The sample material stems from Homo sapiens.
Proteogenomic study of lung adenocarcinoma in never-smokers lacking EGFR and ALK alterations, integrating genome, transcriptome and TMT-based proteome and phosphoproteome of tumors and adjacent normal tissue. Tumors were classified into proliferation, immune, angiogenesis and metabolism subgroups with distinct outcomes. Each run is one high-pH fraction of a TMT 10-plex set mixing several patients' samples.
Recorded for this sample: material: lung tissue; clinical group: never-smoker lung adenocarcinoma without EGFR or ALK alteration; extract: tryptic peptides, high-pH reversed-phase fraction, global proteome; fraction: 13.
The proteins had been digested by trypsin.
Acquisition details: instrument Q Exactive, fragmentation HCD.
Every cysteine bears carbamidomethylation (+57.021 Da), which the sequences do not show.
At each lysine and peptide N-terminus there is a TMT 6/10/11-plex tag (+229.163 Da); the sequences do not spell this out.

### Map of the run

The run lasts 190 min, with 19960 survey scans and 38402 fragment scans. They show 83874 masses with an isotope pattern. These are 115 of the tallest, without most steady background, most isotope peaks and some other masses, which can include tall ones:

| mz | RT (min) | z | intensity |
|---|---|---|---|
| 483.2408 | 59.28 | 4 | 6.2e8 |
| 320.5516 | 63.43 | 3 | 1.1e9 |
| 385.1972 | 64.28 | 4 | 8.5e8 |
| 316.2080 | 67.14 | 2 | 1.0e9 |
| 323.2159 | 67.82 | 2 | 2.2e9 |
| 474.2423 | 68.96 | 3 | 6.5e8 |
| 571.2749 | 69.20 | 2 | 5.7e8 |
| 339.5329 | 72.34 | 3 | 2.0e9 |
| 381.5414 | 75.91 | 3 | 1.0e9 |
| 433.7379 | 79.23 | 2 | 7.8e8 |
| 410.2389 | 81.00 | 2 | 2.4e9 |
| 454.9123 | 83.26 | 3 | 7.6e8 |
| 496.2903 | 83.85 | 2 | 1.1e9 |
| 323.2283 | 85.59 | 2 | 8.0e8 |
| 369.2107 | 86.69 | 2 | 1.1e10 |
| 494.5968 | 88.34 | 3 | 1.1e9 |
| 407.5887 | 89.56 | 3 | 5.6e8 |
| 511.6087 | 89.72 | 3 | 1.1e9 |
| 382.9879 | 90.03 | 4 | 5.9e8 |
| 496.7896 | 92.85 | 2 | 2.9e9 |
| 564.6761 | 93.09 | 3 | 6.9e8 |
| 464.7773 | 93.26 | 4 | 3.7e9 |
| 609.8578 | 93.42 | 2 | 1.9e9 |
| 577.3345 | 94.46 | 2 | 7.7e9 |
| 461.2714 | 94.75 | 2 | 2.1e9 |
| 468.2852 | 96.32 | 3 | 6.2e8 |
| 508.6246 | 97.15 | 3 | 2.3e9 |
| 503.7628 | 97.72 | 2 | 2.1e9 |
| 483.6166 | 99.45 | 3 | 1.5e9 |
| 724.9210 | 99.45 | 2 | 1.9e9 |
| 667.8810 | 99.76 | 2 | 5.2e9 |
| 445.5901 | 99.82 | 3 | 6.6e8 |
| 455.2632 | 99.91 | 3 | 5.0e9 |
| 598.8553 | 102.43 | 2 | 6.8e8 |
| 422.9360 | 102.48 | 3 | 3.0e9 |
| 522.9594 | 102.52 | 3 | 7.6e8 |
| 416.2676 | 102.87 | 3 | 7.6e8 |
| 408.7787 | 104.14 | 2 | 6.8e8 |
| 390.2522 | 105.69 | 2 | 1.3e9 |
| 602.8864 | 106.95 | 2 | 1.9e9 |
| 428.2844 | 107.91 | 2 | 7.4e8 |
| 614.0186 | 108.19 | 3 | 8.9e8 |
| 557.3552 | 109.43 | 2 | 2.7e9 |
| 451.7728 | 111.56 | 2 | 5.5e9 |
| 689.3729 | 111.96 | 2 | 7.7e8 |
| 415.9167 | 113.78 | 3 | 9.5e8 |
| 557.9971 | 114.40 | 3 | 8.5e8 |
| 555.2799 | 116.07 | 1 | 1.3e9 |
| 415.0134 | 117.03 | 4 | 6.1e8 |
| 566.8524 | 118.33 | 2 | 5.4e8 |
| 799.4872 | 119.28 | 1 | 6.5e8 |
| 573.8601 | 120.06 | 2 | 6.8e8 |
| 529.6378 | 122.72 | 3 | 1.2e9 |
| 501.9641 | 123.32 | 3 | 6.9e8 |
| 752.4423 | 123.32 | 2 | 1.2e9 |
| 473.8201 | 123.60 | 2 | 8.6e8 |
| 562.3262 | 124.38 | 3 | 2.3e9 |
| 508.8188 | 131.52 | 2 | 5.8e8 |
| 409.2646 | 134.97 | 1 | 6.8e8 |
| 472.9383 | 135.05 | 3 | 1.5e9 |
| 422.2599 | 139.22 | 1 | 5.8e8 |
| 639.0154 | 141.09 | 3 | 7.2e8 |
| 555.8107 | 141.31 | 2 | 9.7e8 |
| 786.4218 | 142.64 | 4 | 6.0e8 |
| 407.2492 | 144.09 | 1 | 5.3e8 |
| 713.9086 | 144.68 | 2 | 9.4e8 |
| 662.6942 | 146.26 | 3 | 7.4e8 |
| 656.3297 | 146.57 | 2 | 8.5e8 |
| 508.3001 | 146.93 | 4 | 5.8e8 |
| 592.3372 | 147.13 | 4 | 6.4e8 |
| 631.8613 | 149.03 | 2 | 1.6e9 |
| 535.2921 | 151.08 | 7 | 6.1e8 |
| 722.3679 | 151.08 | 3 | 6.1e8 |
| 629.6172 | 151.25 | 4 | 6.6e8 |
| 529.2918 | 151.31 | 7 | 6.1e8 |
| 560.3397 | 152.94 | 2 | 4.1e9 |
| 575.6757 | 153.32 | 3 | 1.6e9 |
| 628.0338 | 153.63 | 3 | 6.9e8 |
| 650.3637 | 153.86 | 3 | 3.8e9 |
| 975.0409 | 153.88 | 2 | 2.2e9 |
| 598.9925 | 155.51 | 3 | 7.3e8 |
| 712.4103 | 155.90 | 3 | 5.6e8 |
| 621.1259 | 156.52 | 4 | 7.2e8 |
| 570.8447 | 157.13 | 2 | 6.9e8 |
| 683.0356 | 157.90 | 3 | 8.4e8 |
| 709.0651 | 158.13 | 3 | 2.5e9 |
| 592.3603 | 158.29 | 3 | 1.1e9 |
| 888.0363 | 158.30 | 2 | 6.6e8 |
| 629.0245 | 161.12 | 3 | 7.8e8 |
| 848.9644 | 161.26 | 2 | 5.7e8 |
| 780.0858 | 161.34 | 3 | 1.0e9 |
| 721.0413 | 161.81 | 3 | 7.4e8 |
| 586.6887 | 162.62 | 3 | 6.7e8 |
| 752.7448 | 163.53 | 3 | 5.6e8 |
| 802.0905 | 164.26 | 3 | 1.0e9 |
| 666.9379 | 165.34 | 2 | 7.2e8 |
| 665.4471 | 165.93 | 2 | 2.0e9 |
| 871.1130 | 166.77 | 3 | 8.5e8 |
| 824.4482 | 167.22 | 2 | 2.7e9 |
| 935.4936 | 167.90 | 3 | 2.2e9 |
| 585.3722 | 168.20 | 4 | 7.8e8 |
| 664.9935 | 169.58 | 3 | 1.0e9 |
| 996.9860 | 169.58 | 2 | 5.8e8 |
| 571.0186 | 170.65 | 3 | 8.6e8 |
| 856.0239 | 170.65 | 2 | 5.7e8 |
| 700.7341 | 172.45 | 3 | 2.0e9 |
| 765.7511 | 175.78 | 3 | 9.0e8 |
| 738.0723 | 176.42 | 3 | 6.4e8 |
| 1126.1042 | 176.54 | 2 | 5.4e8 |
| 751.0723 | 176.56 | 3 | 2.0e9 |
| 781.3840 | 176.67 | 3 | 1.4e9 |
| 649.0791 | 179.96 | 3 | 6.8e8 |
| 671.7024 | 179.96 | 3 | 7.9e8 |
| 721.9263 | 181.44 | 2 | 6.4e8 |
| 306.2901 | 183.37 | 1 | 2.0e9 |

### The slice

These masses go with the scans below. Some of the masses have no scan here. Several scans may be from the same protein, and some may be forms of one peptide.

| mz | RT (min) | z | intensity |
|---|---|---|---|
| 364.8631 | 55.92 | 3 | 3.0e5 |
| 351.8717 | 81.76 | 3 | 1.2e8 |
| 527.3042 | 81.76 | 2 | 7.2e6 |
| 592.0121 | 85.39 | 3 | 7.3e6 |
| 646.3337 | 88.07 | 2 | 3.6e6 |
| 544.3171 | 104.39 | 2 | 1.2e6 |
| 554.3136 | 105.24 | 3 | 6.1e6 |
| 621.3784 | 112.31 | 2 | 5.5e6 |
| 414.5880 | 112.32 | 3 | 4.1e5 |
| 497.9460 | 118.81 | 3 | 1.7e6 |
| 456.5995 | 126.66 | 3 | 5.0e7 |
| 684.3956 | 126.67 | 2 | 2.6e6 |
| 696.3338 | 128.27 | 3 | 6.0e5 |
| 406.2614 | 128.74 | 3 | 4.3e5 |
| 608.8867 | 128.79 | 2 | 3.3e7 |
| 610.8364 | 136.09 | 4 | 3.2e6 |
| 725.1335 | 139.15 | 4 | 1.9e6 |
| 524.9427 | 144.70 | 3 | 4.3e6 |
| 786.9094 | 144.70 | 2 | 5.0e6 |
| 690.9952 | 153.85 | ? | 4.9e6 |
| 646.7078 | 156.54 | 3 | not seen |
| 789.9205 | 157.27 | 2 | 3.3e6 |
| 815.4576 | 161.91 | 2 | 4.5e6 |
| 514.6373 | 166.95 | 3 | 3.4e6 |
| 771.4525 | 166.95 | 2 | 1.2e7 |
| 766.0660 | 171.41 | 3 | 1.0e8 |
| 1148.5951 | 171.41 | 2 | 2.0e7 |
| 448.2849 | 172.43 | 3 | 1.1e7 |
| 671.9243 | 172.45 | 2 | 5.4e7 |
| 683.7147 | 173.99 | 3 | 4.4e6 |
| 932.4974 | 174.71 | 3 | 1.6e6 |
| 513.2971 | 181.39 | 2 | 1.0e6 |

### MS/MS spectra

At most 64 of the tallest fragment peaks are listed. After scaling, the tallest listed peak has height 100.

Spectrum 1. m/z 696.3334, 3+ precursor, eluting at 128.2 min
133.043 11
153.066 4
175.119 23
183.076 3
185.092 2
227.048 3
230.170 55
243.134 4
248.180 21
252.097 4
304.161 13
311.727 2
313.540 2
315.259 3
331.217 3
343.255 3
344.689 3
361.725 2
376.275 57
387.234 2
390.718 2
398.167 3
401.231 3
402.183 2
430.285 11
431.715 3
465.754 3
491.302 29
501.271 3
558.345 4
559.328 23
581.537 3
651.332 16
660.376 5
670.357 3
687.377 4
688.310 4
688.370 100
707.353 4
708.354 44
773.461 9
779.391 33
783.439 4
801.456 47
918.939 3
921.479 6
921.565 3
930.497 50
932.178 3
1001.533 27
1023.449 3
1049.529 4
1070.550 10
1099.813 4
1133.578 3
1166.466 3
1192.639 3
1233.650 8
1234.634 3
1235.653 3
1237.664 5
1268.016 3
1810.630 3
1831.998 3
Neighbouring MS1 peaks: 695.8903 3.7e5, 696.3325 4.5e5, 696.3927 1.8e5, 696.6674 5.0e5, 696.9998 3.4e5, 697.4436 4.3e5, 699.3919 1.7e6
What it could be:
- TVEEIEACM[Oxidation]AGCDK 0.99
Peaks accounted for:
133.043 immonium C(cam)
230.170 tag ion
243.134 internal EI
331.217 b1
376.275 y1
430.285 b2
491.302 y2
559.328 b3
651.332 y3
660.376 a4
670.357 b4-H2O
688.370 b4
708.354 y4
773.461 a5
779.391 y5
783.439 b5-H2O
801.456 b5
930.497 b6
1001.533 b7

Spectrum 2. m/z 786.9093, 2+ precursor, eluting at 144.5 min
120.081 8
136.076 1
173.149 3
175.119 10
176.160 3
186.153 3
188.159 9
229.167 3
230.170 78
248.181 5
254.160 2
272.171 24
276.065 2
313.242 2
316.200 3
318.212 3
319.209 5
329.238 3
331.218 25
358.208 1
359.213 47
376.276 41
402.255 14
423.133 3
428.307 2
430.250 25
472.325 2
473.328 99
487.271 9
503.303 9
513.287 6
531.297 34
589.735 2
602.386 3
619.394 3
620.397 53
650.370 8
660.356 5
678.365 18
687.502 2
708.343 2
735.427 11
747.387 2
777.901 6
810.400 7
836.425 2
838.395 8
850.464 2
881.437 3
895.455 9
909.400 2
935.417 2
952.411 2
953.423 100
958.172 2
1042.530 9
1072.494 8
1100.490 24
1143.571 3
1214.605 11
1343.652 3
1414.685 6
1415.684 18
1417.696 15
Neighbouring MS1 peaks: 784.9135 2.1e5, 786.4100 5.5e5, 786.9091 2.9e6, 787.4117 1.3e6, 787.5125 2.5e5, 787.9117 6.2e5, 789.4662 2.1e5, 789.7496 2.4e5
What it could be:
- EATFCDFPK 0.99
Peaks accounted for:
120.081 immonium F
230.170 tag ion
276.065 internal CD
331.218 a1
359.213 b1
376.276 y1
402.255 a2
423.133 internal FCD
430.250 b2
473.328 y2
503.303 a3
513.287 b3-H2O
531.297 b3
602.386 y3-H2O
620.397 y3
650.370 a4
660.356 b4-H2O
678.365 b4
735.427 y4
777.901 prec-H2O++
810.400 a5
838.395 b5
895.455 y5
935.417 b6-H2O
953.423 b6
1042.530 y6
1072.494 a7
1100.490 b7
1143.571 y7
1214.605 y8

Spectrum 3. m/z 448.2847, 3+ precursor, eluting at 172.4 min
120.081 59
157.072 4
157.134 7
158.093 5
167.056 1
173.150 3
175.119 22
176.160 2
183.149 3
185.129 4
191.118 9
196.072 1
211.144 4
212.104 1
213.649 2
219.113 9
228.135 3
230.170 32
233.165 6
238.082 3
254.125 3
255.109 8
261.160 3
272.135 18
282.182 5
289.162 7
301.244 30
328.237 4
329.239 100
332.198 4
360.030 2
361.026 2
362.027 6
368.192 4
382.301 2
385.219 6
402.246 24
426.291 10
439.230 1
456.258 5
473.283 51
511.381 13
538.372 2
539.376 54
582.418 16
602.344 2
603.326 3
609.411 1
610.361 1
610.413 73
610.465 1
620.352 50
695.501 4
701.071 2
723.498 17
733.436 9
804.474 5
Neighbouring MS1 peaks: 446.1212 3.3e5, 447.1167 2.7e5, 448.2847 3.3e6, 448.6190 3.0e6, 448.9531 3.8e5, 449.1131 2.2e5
What it could be:
- VPLALFALNR 0.99
Peaks accounted for:
120.081 immonium F
157.134 internal LA-CO
158.093 y1-NH3
175.119 y1
183.149 internal PL-CO
185.129 internal LA
191.118 internal FA-CO
211.144 internal PL
219.113 internal FA
228.135 internal LN
230.170 tag ion
233.165 internal LF-CO
261.160 internal LF
272.135 y2-NH3
282.182 internal PLA
289.162 y2
301.244 a1
329.239 b1
332.198 internal ALF
385.219 y3-NH3
402.246 y3
426.291 b2
456.258 y4-NH3
473.283 y4
511.381 a3
539.376 b3
582.418 a4
603.326 y5-NH3
610.413 b4
620.352 y5
695.501 a5
723.498 b5
733.436 y6
804.474 y7

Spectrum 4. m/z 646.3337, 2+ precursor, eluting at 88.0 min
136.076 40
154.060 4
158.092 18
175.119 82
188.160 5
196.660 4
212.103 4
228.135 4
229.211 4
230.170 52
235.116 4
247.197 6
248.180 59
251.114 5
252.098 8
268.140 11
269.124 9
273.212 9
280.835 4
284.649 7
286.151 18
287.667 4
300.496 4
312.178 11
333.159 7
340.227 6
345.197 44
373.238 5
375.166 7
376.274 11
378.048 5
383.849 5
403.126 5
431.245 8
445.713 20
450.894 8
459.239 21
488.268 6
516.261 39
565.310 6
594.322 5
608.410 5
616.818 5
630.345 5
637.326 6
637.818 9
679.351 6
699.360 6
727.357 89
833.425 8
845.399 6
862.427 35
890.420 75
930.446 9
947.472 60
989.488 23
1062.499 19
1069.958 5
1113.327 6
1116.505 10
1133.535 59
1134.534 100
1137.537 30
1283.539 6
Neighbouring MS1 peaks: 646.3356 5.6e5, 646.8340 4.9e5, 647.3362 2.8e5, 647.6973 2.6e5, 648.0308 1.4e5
What it could be:
- DNGPNYVQR 0.99
Peaks accounted for:
136.076 immonium Y
158.092 y1-NH3
175.119 y1
212.103 internal PN
228.135 internal VQ
230.170 tag ion
269.124 internal NGP
286.151 y2-NH3
345.197 b1
375.166 internal PNY
431.245 a2
459.239 b2
488.268 a3
516.261 b3
565.310 y4
637.326 prec-H2O++
637.818 prec-NH3++
679.351 y5
699.360 a5
727.357 b5
833.425 y7
862.427 a6
890.420 b6
930.446 y8-NH3
947.472 y8
989.488 b7

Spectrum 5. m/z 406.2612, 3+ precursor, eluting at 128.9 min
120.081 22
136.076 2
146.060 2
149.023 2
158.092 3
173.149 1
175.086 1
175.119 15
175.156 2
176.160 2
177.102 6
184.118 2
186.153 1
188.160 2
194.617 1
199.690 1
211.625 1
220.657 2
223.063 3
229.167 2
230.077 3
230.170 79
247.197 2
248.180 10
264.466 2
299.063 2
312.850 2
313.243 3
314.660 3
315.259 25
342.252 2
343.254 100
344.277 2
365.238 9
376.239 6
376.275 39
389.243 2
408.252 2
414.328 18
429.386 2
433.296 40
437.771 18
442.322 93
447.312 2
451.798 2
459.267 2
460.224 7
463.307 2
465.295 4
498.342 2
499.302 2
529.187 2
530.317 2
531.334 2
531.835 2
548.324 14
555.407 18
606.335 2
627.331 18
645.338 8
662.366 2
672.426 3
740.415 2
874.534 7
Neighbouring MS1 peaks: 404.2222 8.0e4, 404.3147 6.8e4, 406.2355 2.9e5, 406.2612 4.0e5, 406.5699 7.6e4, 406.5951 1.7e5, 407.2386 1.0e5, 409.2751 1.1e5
What it could be:
- LVINDGK 0.99
Peaks accounted for:
230.077 internal ND
230.170 tag ion
315.259 a1
343.254 b1
376.275 y1
414.328 a2
433.296 y2
442.322 b2
530.317 y3-H2O
548.324 y3
555.407 b3
645.338 y4-NH3
662.366 y4

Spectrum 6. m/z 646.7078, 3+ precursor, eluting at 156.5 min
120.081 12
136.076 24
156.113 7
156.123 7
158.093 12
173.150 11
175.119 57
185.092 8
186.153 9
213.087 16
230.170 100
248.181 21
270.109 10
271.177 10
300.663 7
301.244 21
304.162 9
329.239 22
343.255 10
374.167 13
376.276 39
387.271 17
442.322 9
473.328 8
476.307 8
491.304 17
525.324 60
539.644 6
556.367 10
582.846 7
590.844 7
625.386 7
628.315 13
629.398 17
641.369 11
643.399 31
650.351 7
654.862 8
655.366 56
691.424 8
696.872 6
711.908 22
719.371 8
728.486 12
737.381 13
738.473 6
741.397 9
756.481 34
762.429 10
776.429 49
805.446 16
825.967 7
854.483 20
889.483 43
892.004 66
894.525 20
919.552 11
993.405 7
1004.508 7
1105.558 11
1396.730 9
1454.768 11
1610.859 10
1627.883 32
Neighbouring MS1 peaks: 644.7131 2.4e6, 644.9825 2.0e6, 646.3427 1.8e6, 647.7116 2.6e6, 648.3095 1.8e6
What it could be:
- VFKTDMELEVLR 0.99
Peaks accounted for:
120.081 immonium F
158.093 y1-NH3
175.119 y1
230.170 tag ion
271.177 y2-NH3
301.244 a1
329.239 b1
387.271 y3
476.307 b2
525.324 b5++
590.844 b6++
629.398 y5
655.366 b7++
711.908 b8++
776.429 b9++
805.446 y11++
825.967 b10++
889.483 y7
1004.508 y8
1105.558 y9

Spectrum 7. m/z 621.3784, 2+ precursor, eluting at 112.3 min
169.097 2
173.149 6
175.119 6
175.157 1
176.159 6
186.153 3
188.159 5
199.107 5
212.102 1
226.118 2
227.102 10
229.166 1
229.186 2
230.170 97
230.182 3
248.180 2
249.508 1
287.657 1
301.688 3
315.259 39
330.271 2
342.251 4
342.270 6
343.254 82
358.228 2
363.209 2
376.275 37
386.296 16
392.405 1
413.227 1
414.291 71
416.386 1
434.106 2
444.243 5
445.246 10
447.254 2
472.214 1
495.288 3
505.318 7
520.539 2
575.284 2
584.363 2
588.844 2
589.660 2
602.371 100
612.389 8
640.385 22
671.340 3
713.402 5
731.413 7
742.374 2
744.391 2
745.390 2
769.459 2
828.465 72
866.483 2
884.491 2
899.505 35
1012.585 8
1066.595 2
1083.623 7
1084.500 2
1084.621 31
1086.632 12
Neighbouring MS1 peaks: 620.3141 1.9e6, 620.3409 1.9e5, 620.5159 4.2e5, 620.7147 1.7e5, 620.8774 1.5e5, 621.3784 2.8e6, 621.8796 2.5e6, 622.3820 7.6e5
What it could be:
- LAPEPEK 0.99
Peaks accounted for:
169.097 internal AP
199.107 internal PE-CO
227.102 internal PE
230.170 tag ion
315.259 a1
343.254 b1
376.275 y1
386.296 a2
414.291 b2
505.318 y2
584.363 y3-H2O
602.371 y3
612.389 a4
640.385 b4
713.402 y4-H2O
731.413 y4
828.465 y5
866.483 b6
899.505 y6

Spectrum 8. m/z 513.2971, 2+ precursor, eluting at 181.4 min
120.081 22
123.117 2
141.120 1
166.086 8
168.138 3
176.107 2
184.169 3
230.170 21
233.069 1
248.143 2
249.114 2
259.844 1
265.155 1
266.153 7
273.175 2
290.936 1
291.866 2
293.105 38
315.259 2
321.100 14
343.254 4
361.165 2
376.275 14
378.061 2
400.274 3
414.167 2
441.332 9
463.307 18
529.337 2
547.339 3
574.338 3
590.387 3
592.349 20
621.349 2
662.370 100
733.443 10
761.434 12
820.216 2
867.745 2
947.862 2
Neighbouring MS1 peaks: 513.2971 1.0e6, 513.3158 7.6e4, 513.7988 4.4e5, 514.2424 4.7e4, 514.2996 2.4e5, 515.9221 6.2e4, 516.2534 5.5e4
What it could be:
- LGFDVVF 0.98
Peaks accounted for:
120.081 immonium F
166.086 y1
230.170 tag ion
265.155 y2
315.259 a1
343.254 b1
400.274 b2
529.337 b3-H2O
547.339 b3
662.370 b4
733.443 a5
761.434 b5

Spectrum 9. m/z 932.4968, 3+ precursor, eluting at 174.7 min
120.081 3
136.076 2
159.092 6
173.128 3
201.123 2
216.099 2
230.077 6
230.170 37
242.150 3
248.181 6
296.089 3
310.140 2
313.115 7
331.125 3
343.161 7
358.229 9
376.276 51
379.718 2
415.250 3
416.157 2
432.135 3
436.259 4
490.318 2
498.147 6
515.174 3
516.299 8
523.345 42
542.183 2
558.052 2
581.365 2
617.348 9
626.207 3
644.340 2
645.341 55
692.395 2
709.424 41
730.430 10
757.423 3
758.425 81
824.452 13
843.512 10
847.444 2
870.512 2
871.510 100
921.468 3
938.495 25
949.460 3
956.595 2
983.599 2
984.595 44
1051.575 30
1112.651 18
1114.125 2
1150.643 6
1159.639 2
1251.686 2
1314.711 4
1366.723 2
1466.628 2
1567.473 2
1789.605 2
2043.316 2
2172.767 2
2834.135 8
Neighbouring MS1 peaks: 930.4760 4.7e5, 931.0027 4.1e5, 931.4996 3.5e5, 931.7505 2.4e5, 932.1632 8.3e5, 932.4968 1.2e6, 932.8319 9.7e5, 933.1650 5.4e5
What it could be:
- QGTELLIQSDNDTVINDWFK at M+1 0.98
Peaks accounted for:
120.081 immonium F
159.092 immonium W
173.128 internal TV-CO
201.123 internal TV
216.099 internal QS
230.077 internal DN
230.170 tag ion
242.150 internal IQ
313.115 internal QSD-H2O
331.125 internal QSD
343.161 internal IND
358.229 b1
376.276 y1
415.250 b2
416.157 internal NDW
432.135 internal SDND
516.299 b3
523.345 y2
617.348 y8-H2O++
645.341 b4
692.395 y3-NH3
709.424 y3
730.430 a5
758.425 b5
824.452 y4
843.512 a6
871.510 b6
921.468 y5-NH3
938.495 y5
956.595 a7
984.595 b7
1051.575 y6
1112.651 b8
1150.643 y7
1251.686 y8
1314.711 b10
1366.723 y9

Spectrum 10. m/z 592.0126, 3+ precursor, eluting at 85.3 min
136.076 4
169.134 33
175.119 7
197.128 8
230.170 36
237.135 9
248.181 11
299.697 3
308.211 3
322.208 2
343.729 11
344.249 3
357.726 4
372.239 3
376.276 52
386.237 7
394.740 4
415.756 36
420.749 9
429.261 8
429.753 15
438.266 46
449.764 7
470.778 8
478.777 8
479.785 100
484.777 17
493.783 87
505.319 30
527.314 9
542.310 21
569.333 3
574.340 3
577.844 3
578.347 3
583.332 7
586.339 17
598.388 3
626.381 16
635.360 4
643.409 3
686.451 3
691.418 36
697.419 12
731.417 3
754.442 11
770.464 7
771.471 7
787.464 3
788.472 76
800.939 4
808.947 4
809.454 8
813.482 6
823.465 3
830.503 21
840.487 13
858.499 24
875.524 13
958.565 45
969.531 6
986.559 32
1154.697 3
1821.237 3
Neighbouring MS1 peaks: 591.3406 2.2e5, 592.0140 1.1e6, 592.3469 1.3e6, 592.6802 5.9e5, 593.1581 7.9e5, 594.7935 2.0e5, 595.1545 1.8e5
What it could be:
- RTGVAGSQPVSEK 0.99
Peaks accounted for:
169.134 internal PV-CO
197.128 internal PV
230.170 tag ion
322.208 b4++
357.726 b5++
376.276 y1
386.237 b6++
394.740 y5++
420.749 b7-H2O++
429.753 b7++
449.764 y6-H2O++
484.777 b8-H2O++
493.783 b8++
505.319 y2
527.314 b3-NH3
542.310 b9++
574.340 y3-H2O
583.332 b10-NH3++
586.339 prec-NH3+++
626.381 b4-NH3
635.360 b11++
643.409 b4
691.418 y4
697.419 b5-NH3
754.442 b6-NH3
770.464 y5-H2O
771.471 b6
788.472 y5
830.503 a7
840.487 b7-H2O
858.499 b7
958.565 a8
969.531 b8-NH3
986.559 b8

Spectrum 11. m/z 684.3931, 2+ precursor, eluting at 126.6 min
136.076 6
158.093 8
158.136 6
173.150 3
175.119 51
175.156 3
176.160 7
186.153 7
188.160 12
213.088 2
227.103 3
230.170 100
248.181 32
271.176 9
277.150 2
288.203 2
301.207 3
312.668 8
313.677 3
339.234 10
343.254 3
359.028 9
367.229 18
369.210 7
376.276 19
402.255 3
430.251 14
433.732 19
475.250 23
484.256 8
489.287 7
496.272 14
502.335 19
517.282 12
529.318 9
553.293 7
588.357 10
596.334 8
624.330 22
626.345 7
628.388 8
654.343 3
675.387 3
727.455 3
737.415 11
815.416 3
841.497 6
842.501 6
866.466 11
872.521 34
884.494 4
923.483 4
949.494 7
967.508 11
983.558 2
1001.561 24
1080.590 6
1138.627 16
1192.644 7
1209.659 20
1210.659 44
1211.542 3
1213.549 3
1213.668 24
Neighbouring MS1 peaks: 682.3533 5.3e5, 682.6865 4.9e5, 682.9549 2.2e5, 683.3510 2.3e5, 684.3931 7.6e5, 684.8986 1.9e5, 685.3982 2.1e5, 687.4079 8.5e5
What it could be:
- HEGALETLLR 0.99
Peaks accounted for:
158.093 y1-NH3
175.119 y1
230.170 tag ion
271.176 y2-NH3
288.203 y2
339.234 a1
367.229 b1
369.210 b5++
433.732 b6++
475.250 b7-H2O++
484.256 b7++
496.272 b2
502.335 y4
553.293 b3
596.334 a4
624.330 b4
675.387 prec-H2O++
737.415 b5
866.466 b6
872.521 y8
949.494 b7-H2O
967.508 b7
983.558 y9-H2O
1001.561 y9
1080.590 b8

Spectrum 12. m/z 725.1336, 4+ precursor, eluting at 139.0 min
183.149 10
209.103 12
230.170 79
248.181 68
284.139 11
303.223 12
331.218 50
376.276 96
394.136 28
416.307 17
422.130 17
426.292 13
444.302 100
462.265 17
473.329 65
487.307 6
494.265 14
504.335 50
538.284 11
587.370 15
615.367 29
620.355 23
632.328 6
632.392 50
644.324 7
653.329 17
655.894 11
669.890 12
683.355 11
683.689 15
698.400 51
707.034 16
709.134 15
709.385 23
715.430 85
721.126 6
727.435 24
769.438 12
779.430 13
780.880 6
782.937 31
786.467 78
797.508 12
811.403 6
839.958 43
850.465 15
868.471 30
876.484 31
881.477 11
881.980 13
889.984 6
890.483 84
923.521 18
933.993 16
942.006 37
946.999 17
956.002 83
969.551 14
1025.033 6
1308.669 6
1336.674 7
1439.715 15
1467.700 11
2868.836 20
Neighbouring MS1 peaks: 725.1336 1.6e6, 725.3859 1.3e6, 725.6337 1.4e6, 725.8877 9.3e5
What it could be:
- TIPWLENRVPENTMHAM[Oxidation]QQK 0.99
Peaks accounted for:
209.103 internal HA
230.170 tag ion
284.139 internal PW
303.223 a1
331.218 b1
376.276 y1
416.307 a2
426.292 b2-H2O
444.302 b2
462.265 y6-CH4SO++
487.307 y2-NH3
494.265 y6++
504.335 y2
615.367 y3-NH3
620.355 b8++
632.392 y3
669.890 b9++
683.355 b15+++
683.689 b15+++ M+1
707.034 b16+++
709.134 prec-CH4SO++++
709.385 prec-CH4SO++++ M+1
715.430 y4-CH4SO
727.435 b4
779.430 y4
782.937 b11++
786.467 y5-CH4SO
839.958 b12++
850.465 y5
881.477 b13-H2O++
881.980 b13-H2O++ M+1
890.483 b13++
923.521 y6-CH4SO
946.999 b14-H2O++
956.002 b14++
969.551 b6

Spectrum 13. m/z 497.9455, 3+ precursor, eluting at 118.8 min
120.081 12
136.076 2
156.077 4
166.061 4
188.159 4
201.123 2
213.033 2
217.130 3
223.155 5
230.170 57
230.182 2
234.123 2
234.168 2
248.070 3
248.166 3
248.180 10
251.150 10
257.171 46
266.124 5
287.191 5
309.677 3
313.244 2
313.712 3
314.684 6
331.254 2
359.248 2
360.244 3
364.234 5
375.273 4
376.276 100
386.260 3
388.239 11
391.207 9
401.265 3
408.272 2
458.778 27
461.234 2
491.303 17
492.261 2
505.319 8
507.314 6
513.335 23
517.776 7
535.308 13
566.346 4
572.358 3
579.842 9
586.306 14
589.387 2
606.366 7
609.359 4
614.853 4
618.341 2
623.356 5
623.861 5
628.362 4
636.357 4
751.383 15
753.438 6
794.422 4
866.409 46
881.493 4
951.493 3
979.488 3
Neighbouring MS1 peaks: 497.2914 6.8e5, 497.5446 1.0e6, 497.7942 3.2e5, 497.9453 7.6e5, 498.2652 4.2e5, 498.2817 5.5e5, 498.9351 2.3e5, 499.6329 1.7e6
What it could be:
- GTFTDDLHK 0.99
Peaks accounted for:
120.081 immonium F
223.155 internal LH-CO
230.170 tag ion
251.150 internal LH
257.171 y2++
287.191 b1
313.712 y3++
359.248 y1-NH3
360.244 a2
376.276 y1
388.239 b2
507.314 a3
513.335 y2
535.308 b3
618.341 b4-H2O
636.357 b4
751.383 b5
866.409 b6
951.493 a7
979.488 b7

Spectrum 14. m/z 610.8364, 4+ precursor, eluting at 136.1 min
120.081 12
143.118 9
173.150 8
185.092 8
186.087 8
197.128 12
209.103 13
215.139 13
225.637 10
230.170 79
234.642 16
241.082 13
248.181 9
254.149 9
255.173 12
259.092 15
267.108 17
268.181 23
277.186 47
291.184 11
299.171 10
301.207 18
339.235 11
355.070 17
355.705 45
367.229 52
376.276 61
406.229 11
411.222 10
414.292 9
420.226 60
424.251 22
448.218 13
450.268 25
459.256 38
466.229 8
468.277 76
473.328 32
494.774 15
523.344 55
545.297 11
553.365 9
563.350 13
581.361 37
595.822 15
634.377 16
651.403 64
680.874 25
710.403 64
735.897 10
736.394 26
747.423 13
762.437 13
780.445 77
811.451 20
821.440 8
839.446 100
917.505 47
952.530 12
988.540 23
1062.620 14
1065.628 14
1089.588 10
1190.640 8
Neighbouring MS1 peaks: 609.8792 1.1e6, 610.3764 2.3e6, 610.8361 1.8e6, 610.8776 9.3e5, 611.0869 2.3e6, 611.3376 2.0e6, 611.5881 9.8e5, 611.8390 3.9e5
What it could be:
- HTIEEIQGLTTAHEQFK 0.99
Peaks accounted for:
120.081 immonium F
186.087 internal QG
197.128 internal TI-H2O
209.103 internal AH
215.139 internal TI
225.637 b2-H2O++
230.170 tag ion
234.642 b2++
241.082 internal EE-H2O
259.092 internal EE
267.108 internal HE
291.184 b3++
299.171 internal IQG
339.235 a1
355.705 b4++
367.229 b1
376.276 y1
411.222 b5-H2O++
420.226 b5++
450.268 b2-H2O
459.256 y5++
468.277 b2
494.774 y6++
523.344 y2
545.297 y7++
553.365 a3
563.350 b3-H2O
581.361 b3
595.822 y8++
634.377 y3-NH3
651.403 y3
680.874 y10++
710.403 b4
735.897 y11-H2O++
736.394 y11-NH3++
762.437 y4-H2O
780.445 y4
811.451 a5
821.440 b5-H2O
839.446 b5
917.505 y5
952.530 b6
988.540 y6
1089.588 y7
1190.640 y8

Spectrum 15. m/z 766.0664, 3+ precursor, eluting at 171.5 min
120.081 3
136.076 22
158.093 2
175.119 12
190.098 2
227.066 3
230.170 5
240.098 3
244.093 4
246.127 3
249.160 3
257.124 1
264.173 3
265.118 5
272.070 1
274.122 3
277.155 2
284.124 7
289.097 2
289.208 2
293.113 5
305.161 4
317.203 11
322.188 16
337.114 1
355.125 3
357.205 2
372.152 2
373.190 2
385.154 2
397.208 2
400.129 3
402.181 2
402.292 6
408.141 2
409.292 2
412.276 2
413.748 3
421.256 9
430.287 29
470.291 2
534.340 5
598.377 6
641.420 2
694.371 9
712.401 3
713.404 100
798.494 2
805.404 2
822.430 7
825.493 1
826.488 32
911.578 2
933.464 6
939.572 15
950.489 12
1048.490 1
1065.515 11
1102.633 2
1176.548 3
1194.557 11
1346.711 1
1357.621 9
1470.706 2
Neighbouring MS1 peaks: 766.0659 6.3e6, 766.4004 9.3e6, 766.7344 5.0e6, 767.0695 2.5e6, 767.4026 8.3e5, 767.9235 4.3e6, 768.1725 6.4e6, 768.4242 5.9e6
What it could be:
- SLPADILYEDQQCLVFR 0.99
Peaks accounted for:
120.081 immonium F
136.076 immonium Y
158.093 y1-NH3
175.119 y1
230.170 tag ion
244.093 internal DQ
246.127 internal CL-CO
249.160 internal LY-CO
257.124 internal QQ
265.118 internal YE-CO
274.122 internal CL
277.155 internal LY
284.124 internal PAD
289.097 internal QC
289.208 a1
293.113 internal YE
305.161 y2-NH3
317.203 b1
322.188 y2
372.152 internal DQQ
373.190 internal CLV
397.208 internal LPAD
402.181 internal QCL
402.292 a2
408.141 internal YED
412.276 b2-H2O
421.256 y3
430.287 b2
534.340 y4
598.377 b4
694.371 y5
713.404 b5
798.494 a6
805.404 y6-NH3
822.430 y6
826.488 b6
911.578 a7
933.464 y7-NH3
939.572 b7
950.489 y7
1048.490 y8-NH3
1065.515 y8
1102.633 b8
1176.548 y9-H2O
1194.557 y9
1346.711 b10
1357.621 y10
1470.706 y11

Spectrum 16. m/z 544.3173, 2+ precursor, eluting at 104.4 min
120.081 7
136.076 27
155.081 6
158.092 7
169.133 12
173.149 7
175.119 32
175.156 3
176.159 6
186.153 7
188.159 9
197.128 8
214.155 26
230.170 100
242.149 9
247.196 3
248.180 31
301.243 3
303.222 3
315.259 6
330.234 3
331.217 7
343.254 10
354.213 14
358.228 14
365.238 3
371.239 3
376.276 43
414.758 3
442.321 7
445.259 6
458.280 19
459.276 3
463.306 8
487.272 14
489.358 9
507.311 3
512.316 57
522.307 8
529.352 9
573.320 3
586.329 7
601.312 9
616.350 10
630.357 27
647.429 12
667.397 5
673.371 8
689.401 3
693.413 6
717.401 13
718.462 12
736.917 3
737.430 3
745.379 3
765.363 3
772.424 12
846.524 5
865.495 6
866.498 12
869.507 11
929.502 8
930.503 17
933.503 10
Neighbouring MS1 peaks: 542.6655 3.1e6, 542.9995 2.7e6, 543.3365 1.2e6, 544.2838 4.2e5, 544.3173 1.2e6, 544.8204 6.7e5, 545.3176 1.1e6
What it could be:
- LDGTTPVR 0.98
Peaks accounted for:
158.092 y1-NH3
175.119 y1
230.170 tag ion
315.259 a1
343.254 b1
354.213 y3-NH3
371.239 y3
458.280 b2
616.350 b4
630.357 y6
689.401 a5
717.401 b5
745.379 y7

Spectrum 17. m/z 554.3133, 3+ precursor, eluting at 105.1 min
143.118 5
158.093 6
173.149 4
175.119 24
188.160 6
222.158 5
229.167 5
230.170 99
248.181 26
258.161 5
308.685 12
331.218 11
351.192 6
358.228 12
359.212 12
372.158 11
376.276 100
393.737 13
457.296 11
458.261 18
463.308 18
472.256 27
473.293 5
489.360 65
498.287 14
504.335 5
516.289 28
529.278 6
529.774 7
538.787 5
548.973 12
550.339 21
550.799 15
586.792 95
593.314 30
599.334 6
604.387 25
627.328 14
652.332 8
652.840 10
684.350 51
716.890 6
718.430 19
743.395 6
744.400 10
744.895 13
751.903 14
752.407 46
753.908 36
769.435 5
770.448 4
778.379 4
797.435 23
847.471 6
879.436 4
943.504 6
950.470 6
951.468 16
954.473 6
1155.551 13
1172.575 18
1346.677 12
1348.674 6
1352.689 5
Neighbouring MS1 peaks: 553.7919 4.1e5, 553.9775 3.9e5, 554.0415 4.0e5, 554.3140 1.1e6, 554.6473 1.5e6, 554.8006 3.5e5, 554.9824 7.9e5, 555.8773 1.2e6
What it could be:
- EREGLENDLK 0.99
Peaks accounted for:
230.170 tag ion
258.161 b2++
331.218 a1
351.192 b4++
359.212 b1
376.276 y1
472.256 b6++
489.360 y2
498.287 b2-NH3
529.278 b7++
586.792 b8++
604.387 y3
627.328 b3-NH3
684.350 b4-NH3
718.430 y4
797.435 b5-NH3
847.471 y5
943.504 b6
1155.551 b8-NH3
1172.575 b8

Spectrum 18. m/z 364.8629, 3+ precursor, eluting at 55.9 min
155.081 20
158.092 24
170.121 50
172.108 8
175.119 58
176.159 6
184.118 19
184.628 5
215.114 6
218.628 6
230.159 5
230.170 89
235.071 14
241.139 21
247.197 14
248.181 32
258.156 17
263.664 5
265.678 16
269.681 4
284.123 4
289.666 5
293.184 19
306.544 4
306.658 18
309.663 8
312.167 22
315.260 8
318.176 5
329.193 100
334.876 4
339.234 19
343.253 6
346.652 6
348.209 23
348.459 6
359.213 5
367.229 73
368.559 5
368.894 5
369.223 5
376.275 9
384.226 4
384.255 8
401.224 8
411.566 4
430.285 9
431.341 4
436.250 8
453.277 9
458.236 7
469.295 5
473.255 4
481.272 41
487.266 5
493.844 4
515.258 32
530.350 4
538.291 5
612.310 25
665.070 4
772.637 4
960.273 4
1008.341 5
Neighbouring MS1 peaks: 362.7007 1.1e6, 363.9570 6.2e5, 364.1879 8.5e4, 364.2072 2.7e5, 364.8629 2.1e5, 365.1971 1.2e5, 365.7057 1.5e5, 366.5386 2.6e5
What it could be:
- HNPGEPGR 0.99
Peaks accounted for:
155.081 internal PG
158.092 y1-NH3
175.119 y1
184.118 b1++
215.114 y2-NH3
230.170 tag ion
241.139 b2++
284.123 internal PGE
289.666 b3++
306.658 y6++
309.663 b4-NH3++
312.167 y3-NH3
318.176 b4++
329.193 y3
339.234 a1
367.229 b1
453.277 a2
458.236 y4
481.272 b2
515.258 y5
612.310 y6

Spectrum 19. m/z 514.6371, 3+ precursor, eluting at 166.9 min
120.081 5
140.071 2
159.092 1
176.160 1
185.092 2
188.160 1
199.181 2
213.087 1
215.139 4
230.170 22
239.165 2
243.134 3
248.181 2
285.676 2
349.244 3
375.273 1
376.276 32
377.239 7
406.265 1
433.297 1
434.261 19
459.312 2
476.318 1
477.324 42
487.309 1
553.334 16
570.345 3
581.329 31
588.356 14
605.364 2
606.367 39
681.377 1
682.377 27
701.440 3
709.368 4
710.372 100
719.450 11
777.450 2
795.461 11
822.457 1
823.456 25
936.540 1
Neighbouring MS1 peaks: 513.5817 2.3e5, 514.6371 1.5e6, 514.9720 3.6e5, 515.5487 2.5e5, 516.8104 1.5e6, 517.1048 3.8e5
What it could be:
- FGFEIIETK 0.99
Peaks accounted for:
120.081 immonium F
215.139 internal EI-CO
230.170 tag ion
239.165 y2++
243.134 internal EI
349.244 a1
376.276 y1
377.239 b1
406.265 a2
434.261 b2
459.312 y2-H2O
477.324 y2
553.334 a3
581.329 b3
588.356 y3-H2O
606.367 y3
682.377 a4
701.440 y4-H2O
710.372 b4
719.450 y4
795.461 a5
823.456 b5
936.540 b6

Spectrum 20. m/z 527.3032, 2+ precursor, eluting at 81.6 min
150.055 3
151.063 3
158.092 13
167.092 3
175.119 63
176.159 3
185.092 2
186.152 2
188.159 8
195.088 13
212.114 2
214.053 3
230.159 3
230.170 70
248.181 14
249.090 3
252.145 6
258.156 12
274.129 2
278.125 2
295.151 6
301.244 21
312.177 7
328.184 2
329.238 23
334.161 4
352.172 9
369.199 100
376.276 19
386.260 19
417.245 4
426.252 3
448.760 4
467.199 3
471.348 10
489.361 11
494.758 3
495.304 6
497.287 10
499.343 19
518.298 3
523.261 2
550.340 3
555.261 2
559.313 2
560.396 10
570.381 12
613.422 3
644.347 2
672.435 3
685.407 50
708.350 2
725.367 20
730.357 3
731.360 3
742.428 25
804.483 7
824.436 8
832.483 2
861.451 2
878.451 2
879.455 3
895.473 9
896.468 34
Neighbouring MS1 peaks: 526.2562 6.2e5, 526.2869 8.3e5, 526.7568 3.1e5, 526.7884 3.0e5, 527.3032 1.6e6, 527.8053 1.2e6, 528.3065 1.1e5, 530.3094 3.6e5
What it could be:
- VGIADGHR 0.99
Peaks accounted for:
158.092 y1-NH3
167.092 internal GH-CO
175.119 y1
195.088 internal GH
230.170 tag ion
295.151 y2-NH3
301.244 a1
312.177 y2
329.238 b1
352.172 y3-NH3
369.199 y3
386.260 b2
467.199 y4-NH3
471.348 a3
499.343 b3
518.298 prec-H2O++
555.261 y5
570.381 b4
685.407 b5
725.367 y7
742.428 b6

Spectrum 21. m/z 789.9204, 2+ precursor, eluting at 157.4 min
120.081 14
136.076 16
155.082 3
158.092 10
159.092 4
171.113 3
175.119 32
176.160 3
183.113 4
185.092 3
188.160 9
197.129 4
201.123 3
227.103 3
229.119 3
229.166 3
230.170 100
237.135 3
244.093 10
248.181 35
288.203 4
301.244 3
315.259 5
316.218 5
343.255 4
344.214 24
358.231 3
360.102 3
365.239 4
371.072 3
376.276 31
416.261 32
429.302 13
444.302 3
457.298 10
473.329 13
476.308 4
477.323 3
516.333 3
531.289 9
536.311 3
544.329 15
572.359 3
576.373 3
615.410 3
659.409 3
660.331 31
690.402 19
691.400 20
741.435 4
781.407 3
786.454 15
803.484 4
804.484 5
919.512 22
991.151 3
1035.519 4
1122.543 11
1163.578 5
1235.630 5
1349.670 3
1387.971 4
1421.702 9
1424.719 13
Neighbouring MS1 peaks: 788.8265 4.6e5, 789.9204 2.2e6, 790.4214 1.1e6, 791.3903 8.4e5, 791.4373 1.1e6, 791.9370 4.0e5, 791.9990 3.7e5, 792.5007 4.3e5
What it could be:
- NLSFLDEDQLR 0.99
Peaks accounted for:
120.081 immonium F
158.092 y1-NH3
175.119 y1
183.113 internal LS-H2O
201.123 internal LS
229.119 internal LD
230.170 tag ion
244.093 internal DQ
288.203 y2
316.218 a1
344.214 b1
360.102 internal DED
416.261 y3
429.302 a2
457.298 b2
516.333 a3
531.289 y4
544.329 b3
660.331 y5
691.400 b4
781.407 prec-NH3++
804.484 b5
919.512 b6
1035.519 y8
1122.543 y9
1163.578 b8
1235.630 y10

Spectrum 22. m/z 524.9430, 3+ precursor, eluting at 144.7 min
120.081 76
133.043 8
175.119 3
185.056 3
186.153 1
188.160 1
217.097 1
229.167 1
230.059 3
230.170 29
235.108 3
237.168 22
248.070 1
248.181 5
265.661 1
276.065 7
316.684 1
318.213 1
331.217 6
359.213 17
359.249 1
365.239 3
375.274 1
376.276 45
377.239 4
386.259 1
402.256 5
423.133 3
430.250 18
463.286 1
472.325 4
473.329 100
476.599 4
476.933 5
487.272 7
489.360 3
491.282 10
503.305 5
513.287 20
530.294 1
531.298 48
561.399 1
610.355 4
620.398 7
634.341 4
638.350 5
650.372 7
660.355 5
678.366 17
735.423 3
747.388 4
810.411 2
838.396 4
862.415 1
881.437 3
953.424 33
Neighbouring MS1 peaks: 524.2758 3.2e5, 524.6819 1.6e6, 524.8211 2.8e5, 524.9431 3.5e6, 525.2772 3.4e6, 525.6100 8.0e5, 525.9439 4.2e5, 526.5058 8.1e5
Same neutral mass as scan 2, in a different charge state and at about the same time. The peaks in common include that scan's b3, b4, b5, b6, y1, y2, y3 and y4.
What it could be:
- EATFCDFPK 0.99
Peaks accounted for:
120.081 immonium F
133.043 immonium C(cam)
230.170 tag ion
237.168 y2++
248.070 internal CD-CO
276.065 internal CD
331.217 a1
359.213 b1
359.249 y1-NH3
376.276 y1
402.256 a2
423.133 internal FCD
430.250 b2
473.329 y2
503.305 a3
513.287 b3-H2O
531.298 b3
620.398 y3
650.372 a4
660.355 b4-H2O
678.366 b4
735.423 y4
838.396 b5
953.424 b6

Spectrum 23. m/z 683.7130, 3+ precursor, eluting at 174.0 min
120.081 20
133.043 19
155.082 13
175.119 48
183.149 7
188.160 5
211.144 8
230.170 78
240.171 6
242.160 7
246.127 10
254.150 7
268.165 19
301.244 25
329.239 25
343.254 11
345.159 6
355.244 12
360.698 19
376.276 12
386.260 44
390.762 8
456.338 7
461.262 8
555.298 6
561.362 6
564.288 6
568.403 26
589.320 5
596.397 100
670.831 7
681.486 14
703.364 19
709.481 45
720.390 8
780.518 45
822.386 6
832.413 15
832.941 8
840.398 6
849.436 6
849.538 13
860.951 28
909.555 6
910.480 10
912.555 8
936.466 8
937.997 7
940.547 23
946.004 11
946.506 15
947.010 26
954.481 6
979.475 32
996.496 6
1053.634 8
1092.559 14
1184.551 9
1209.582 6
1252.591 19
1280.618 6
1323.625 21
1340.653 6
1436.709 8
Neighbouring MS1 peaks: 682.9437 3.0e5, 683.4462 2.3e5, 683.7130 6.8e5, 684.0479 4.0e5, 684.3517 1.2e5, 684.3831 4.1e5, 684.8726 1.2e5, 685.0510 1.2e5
What it could be:
- VGPLLACLFENQFRR 0.99
Peaks accounted for:
120.081 immonium F
133.043 immonium C(cam)
155.082 internal GP
175.119 y1
183.149 internal PL-CO
211.144 internal PL
230.170 tag ion
268.165 internal GPL
301.244 a1
329.239 b1
345.159 internal LAC
360.698 y5++
386.260 b2
461.262 y3-NH3
555.298 y8++
568.403 a4
589.320 y4-NH3
596.397 b4
670.831 y10++
681.486 a5
703.364 y5-NH3
709.481 b5
720.390 y5
780.518 b6
832.413 y6-NH3
849.436 y6
860.951 y14++
912.555 a7
940.547 b7
979.475 y7-NH3
996.496 y7
1053.634 b8
1092.559 y8-NH3
1252.591 y9-NH3
1323.625 y10-NH3
1340.653 y10
1436.709 y11-NH3

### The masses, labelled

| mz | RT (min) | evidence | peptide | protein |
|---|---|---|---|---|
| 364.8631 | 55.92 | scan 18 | HNPGEPGR | SARG |
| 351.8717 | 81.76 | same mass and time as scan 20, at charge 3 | VGIADGHR | PFKP |
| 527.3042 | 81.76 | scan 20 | VGIADGHR | PFKP |
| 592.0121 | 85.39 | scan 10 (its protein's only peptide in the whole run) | RTGVAGSQPVSEK | USE1 (rests on one peptide) |
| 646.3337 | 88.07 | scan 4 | DNGPNYVQR | AOC1 |
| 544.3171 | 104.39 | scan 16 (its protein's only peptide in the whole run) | LDGTTPVR | USP6 (or a close relative) (rests on one peptide) |
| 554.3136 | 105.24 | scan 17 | EREGLENDLK | PDCD6IP |
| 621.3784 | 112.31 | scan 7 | LAPEPEK | SARG |
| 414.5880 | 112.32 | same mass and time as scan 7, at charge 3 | LAPEPEK | SARG |
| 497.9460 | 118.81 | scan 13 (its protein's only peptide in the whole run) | GTFTDDLHK | WNK1 (or a close relative) (rests on one peptide) |
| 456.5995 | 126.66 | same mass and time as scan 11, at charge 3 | HEGALETLLR | PDCD6IP |
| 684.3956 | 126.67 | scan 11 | HEGALETLLR | PDCD6IP |
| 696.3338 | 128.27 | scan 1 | TVEEIEACM[Oxidation]AGCDK | PEPD |
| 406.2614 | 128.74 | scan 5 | LVINDGK | HINT2 |
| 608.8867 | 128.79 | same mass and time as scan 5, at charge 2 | LVINDGK | HINT2 |
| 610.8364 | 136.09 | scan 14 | HTIEEIQGLTTAHEQFK | ACTN1 |
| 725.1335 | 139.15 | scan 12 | TIPWLENRVPENTMHAM[Oxidation]QQK | ACTN1 |
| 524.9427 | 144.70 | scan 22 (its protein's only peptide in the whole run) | EATFCDFPK | CFHR1 (rests on one peptide) |
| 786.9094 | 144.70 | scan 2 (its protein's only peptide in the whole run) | EATFCDFPK | CFHR1 (rests on one peptide) |
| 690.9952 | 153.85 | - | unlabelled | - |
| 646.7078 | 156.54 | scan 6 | VFKTDMELEVLR | PEPD |
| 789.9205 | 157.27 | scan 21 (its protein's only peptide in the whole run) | NLSFLDEDQLR | CDIN1 (rests on one peptide) |
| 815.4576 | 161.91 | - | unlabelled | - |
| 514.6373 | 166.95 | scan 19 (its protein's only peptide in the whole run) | FGFEIIETK | NAA50 (rests on one peptide) |
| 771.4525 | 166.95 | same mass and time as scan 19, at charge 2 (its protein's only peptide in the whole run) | FGFEIIETK | NAA50 (rests on one peptide) |
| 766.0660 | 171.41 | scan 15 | SLPADILYEDQQCLVFR | HINT2 |
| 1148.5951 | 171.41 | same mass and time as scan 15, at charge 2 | SLPADILYEDQQCLVFR | HINT2 |
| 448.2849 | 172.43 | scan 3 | VPLALFALNR | PEPD |
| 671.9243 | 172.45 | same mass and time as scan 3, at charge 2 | VPLALFALNR | PEPD |
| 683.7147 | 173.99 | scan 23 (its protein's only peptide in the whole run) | VGPLLACLFENQFRR | EPX (rests on one peptide) |
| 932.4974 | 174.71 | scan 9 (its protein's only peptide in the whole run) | QGTELLIQSDNDTVINDWFK at M+1 | ARHGAP12 (rests on one peptide) |
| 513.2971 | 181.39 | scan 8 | LGFDVVF | PTGR1 |

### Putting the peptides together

- Scans 1, 3 and 6: 3 peptides of Xaa-Pro dipeptidase (PEPD, P12955). These scans cover residues 18-27, 185-196 and 471-484 of its 493 residues.
- Scans 5 and 15: 2 peptides of Adenosine 5'-monophosphoramidase HINT2 (HINT2, Q9BX68). These scans cover residues 63-79 and 133-139 of its 163 residues.
- Scans 7 and 18: 2 peptides of Specifically androgen-regulated gene protein (SARG, Q9BW04). These scans cover residues 156-170 of its 601 residues.
- Scans 11 and 17: 2 peptides of Programmed cell death 6-interacting protein (PDCD6IP, Q8WUM4). These scans cover residues 61-70 and 565-574 of its 868 residues.
- Scans 12 and 14: 2 peptides of Alpha-actinin-1 (ACTN1, P12814). These scans cover residues 293-312 and 539-555 of its 892 residues.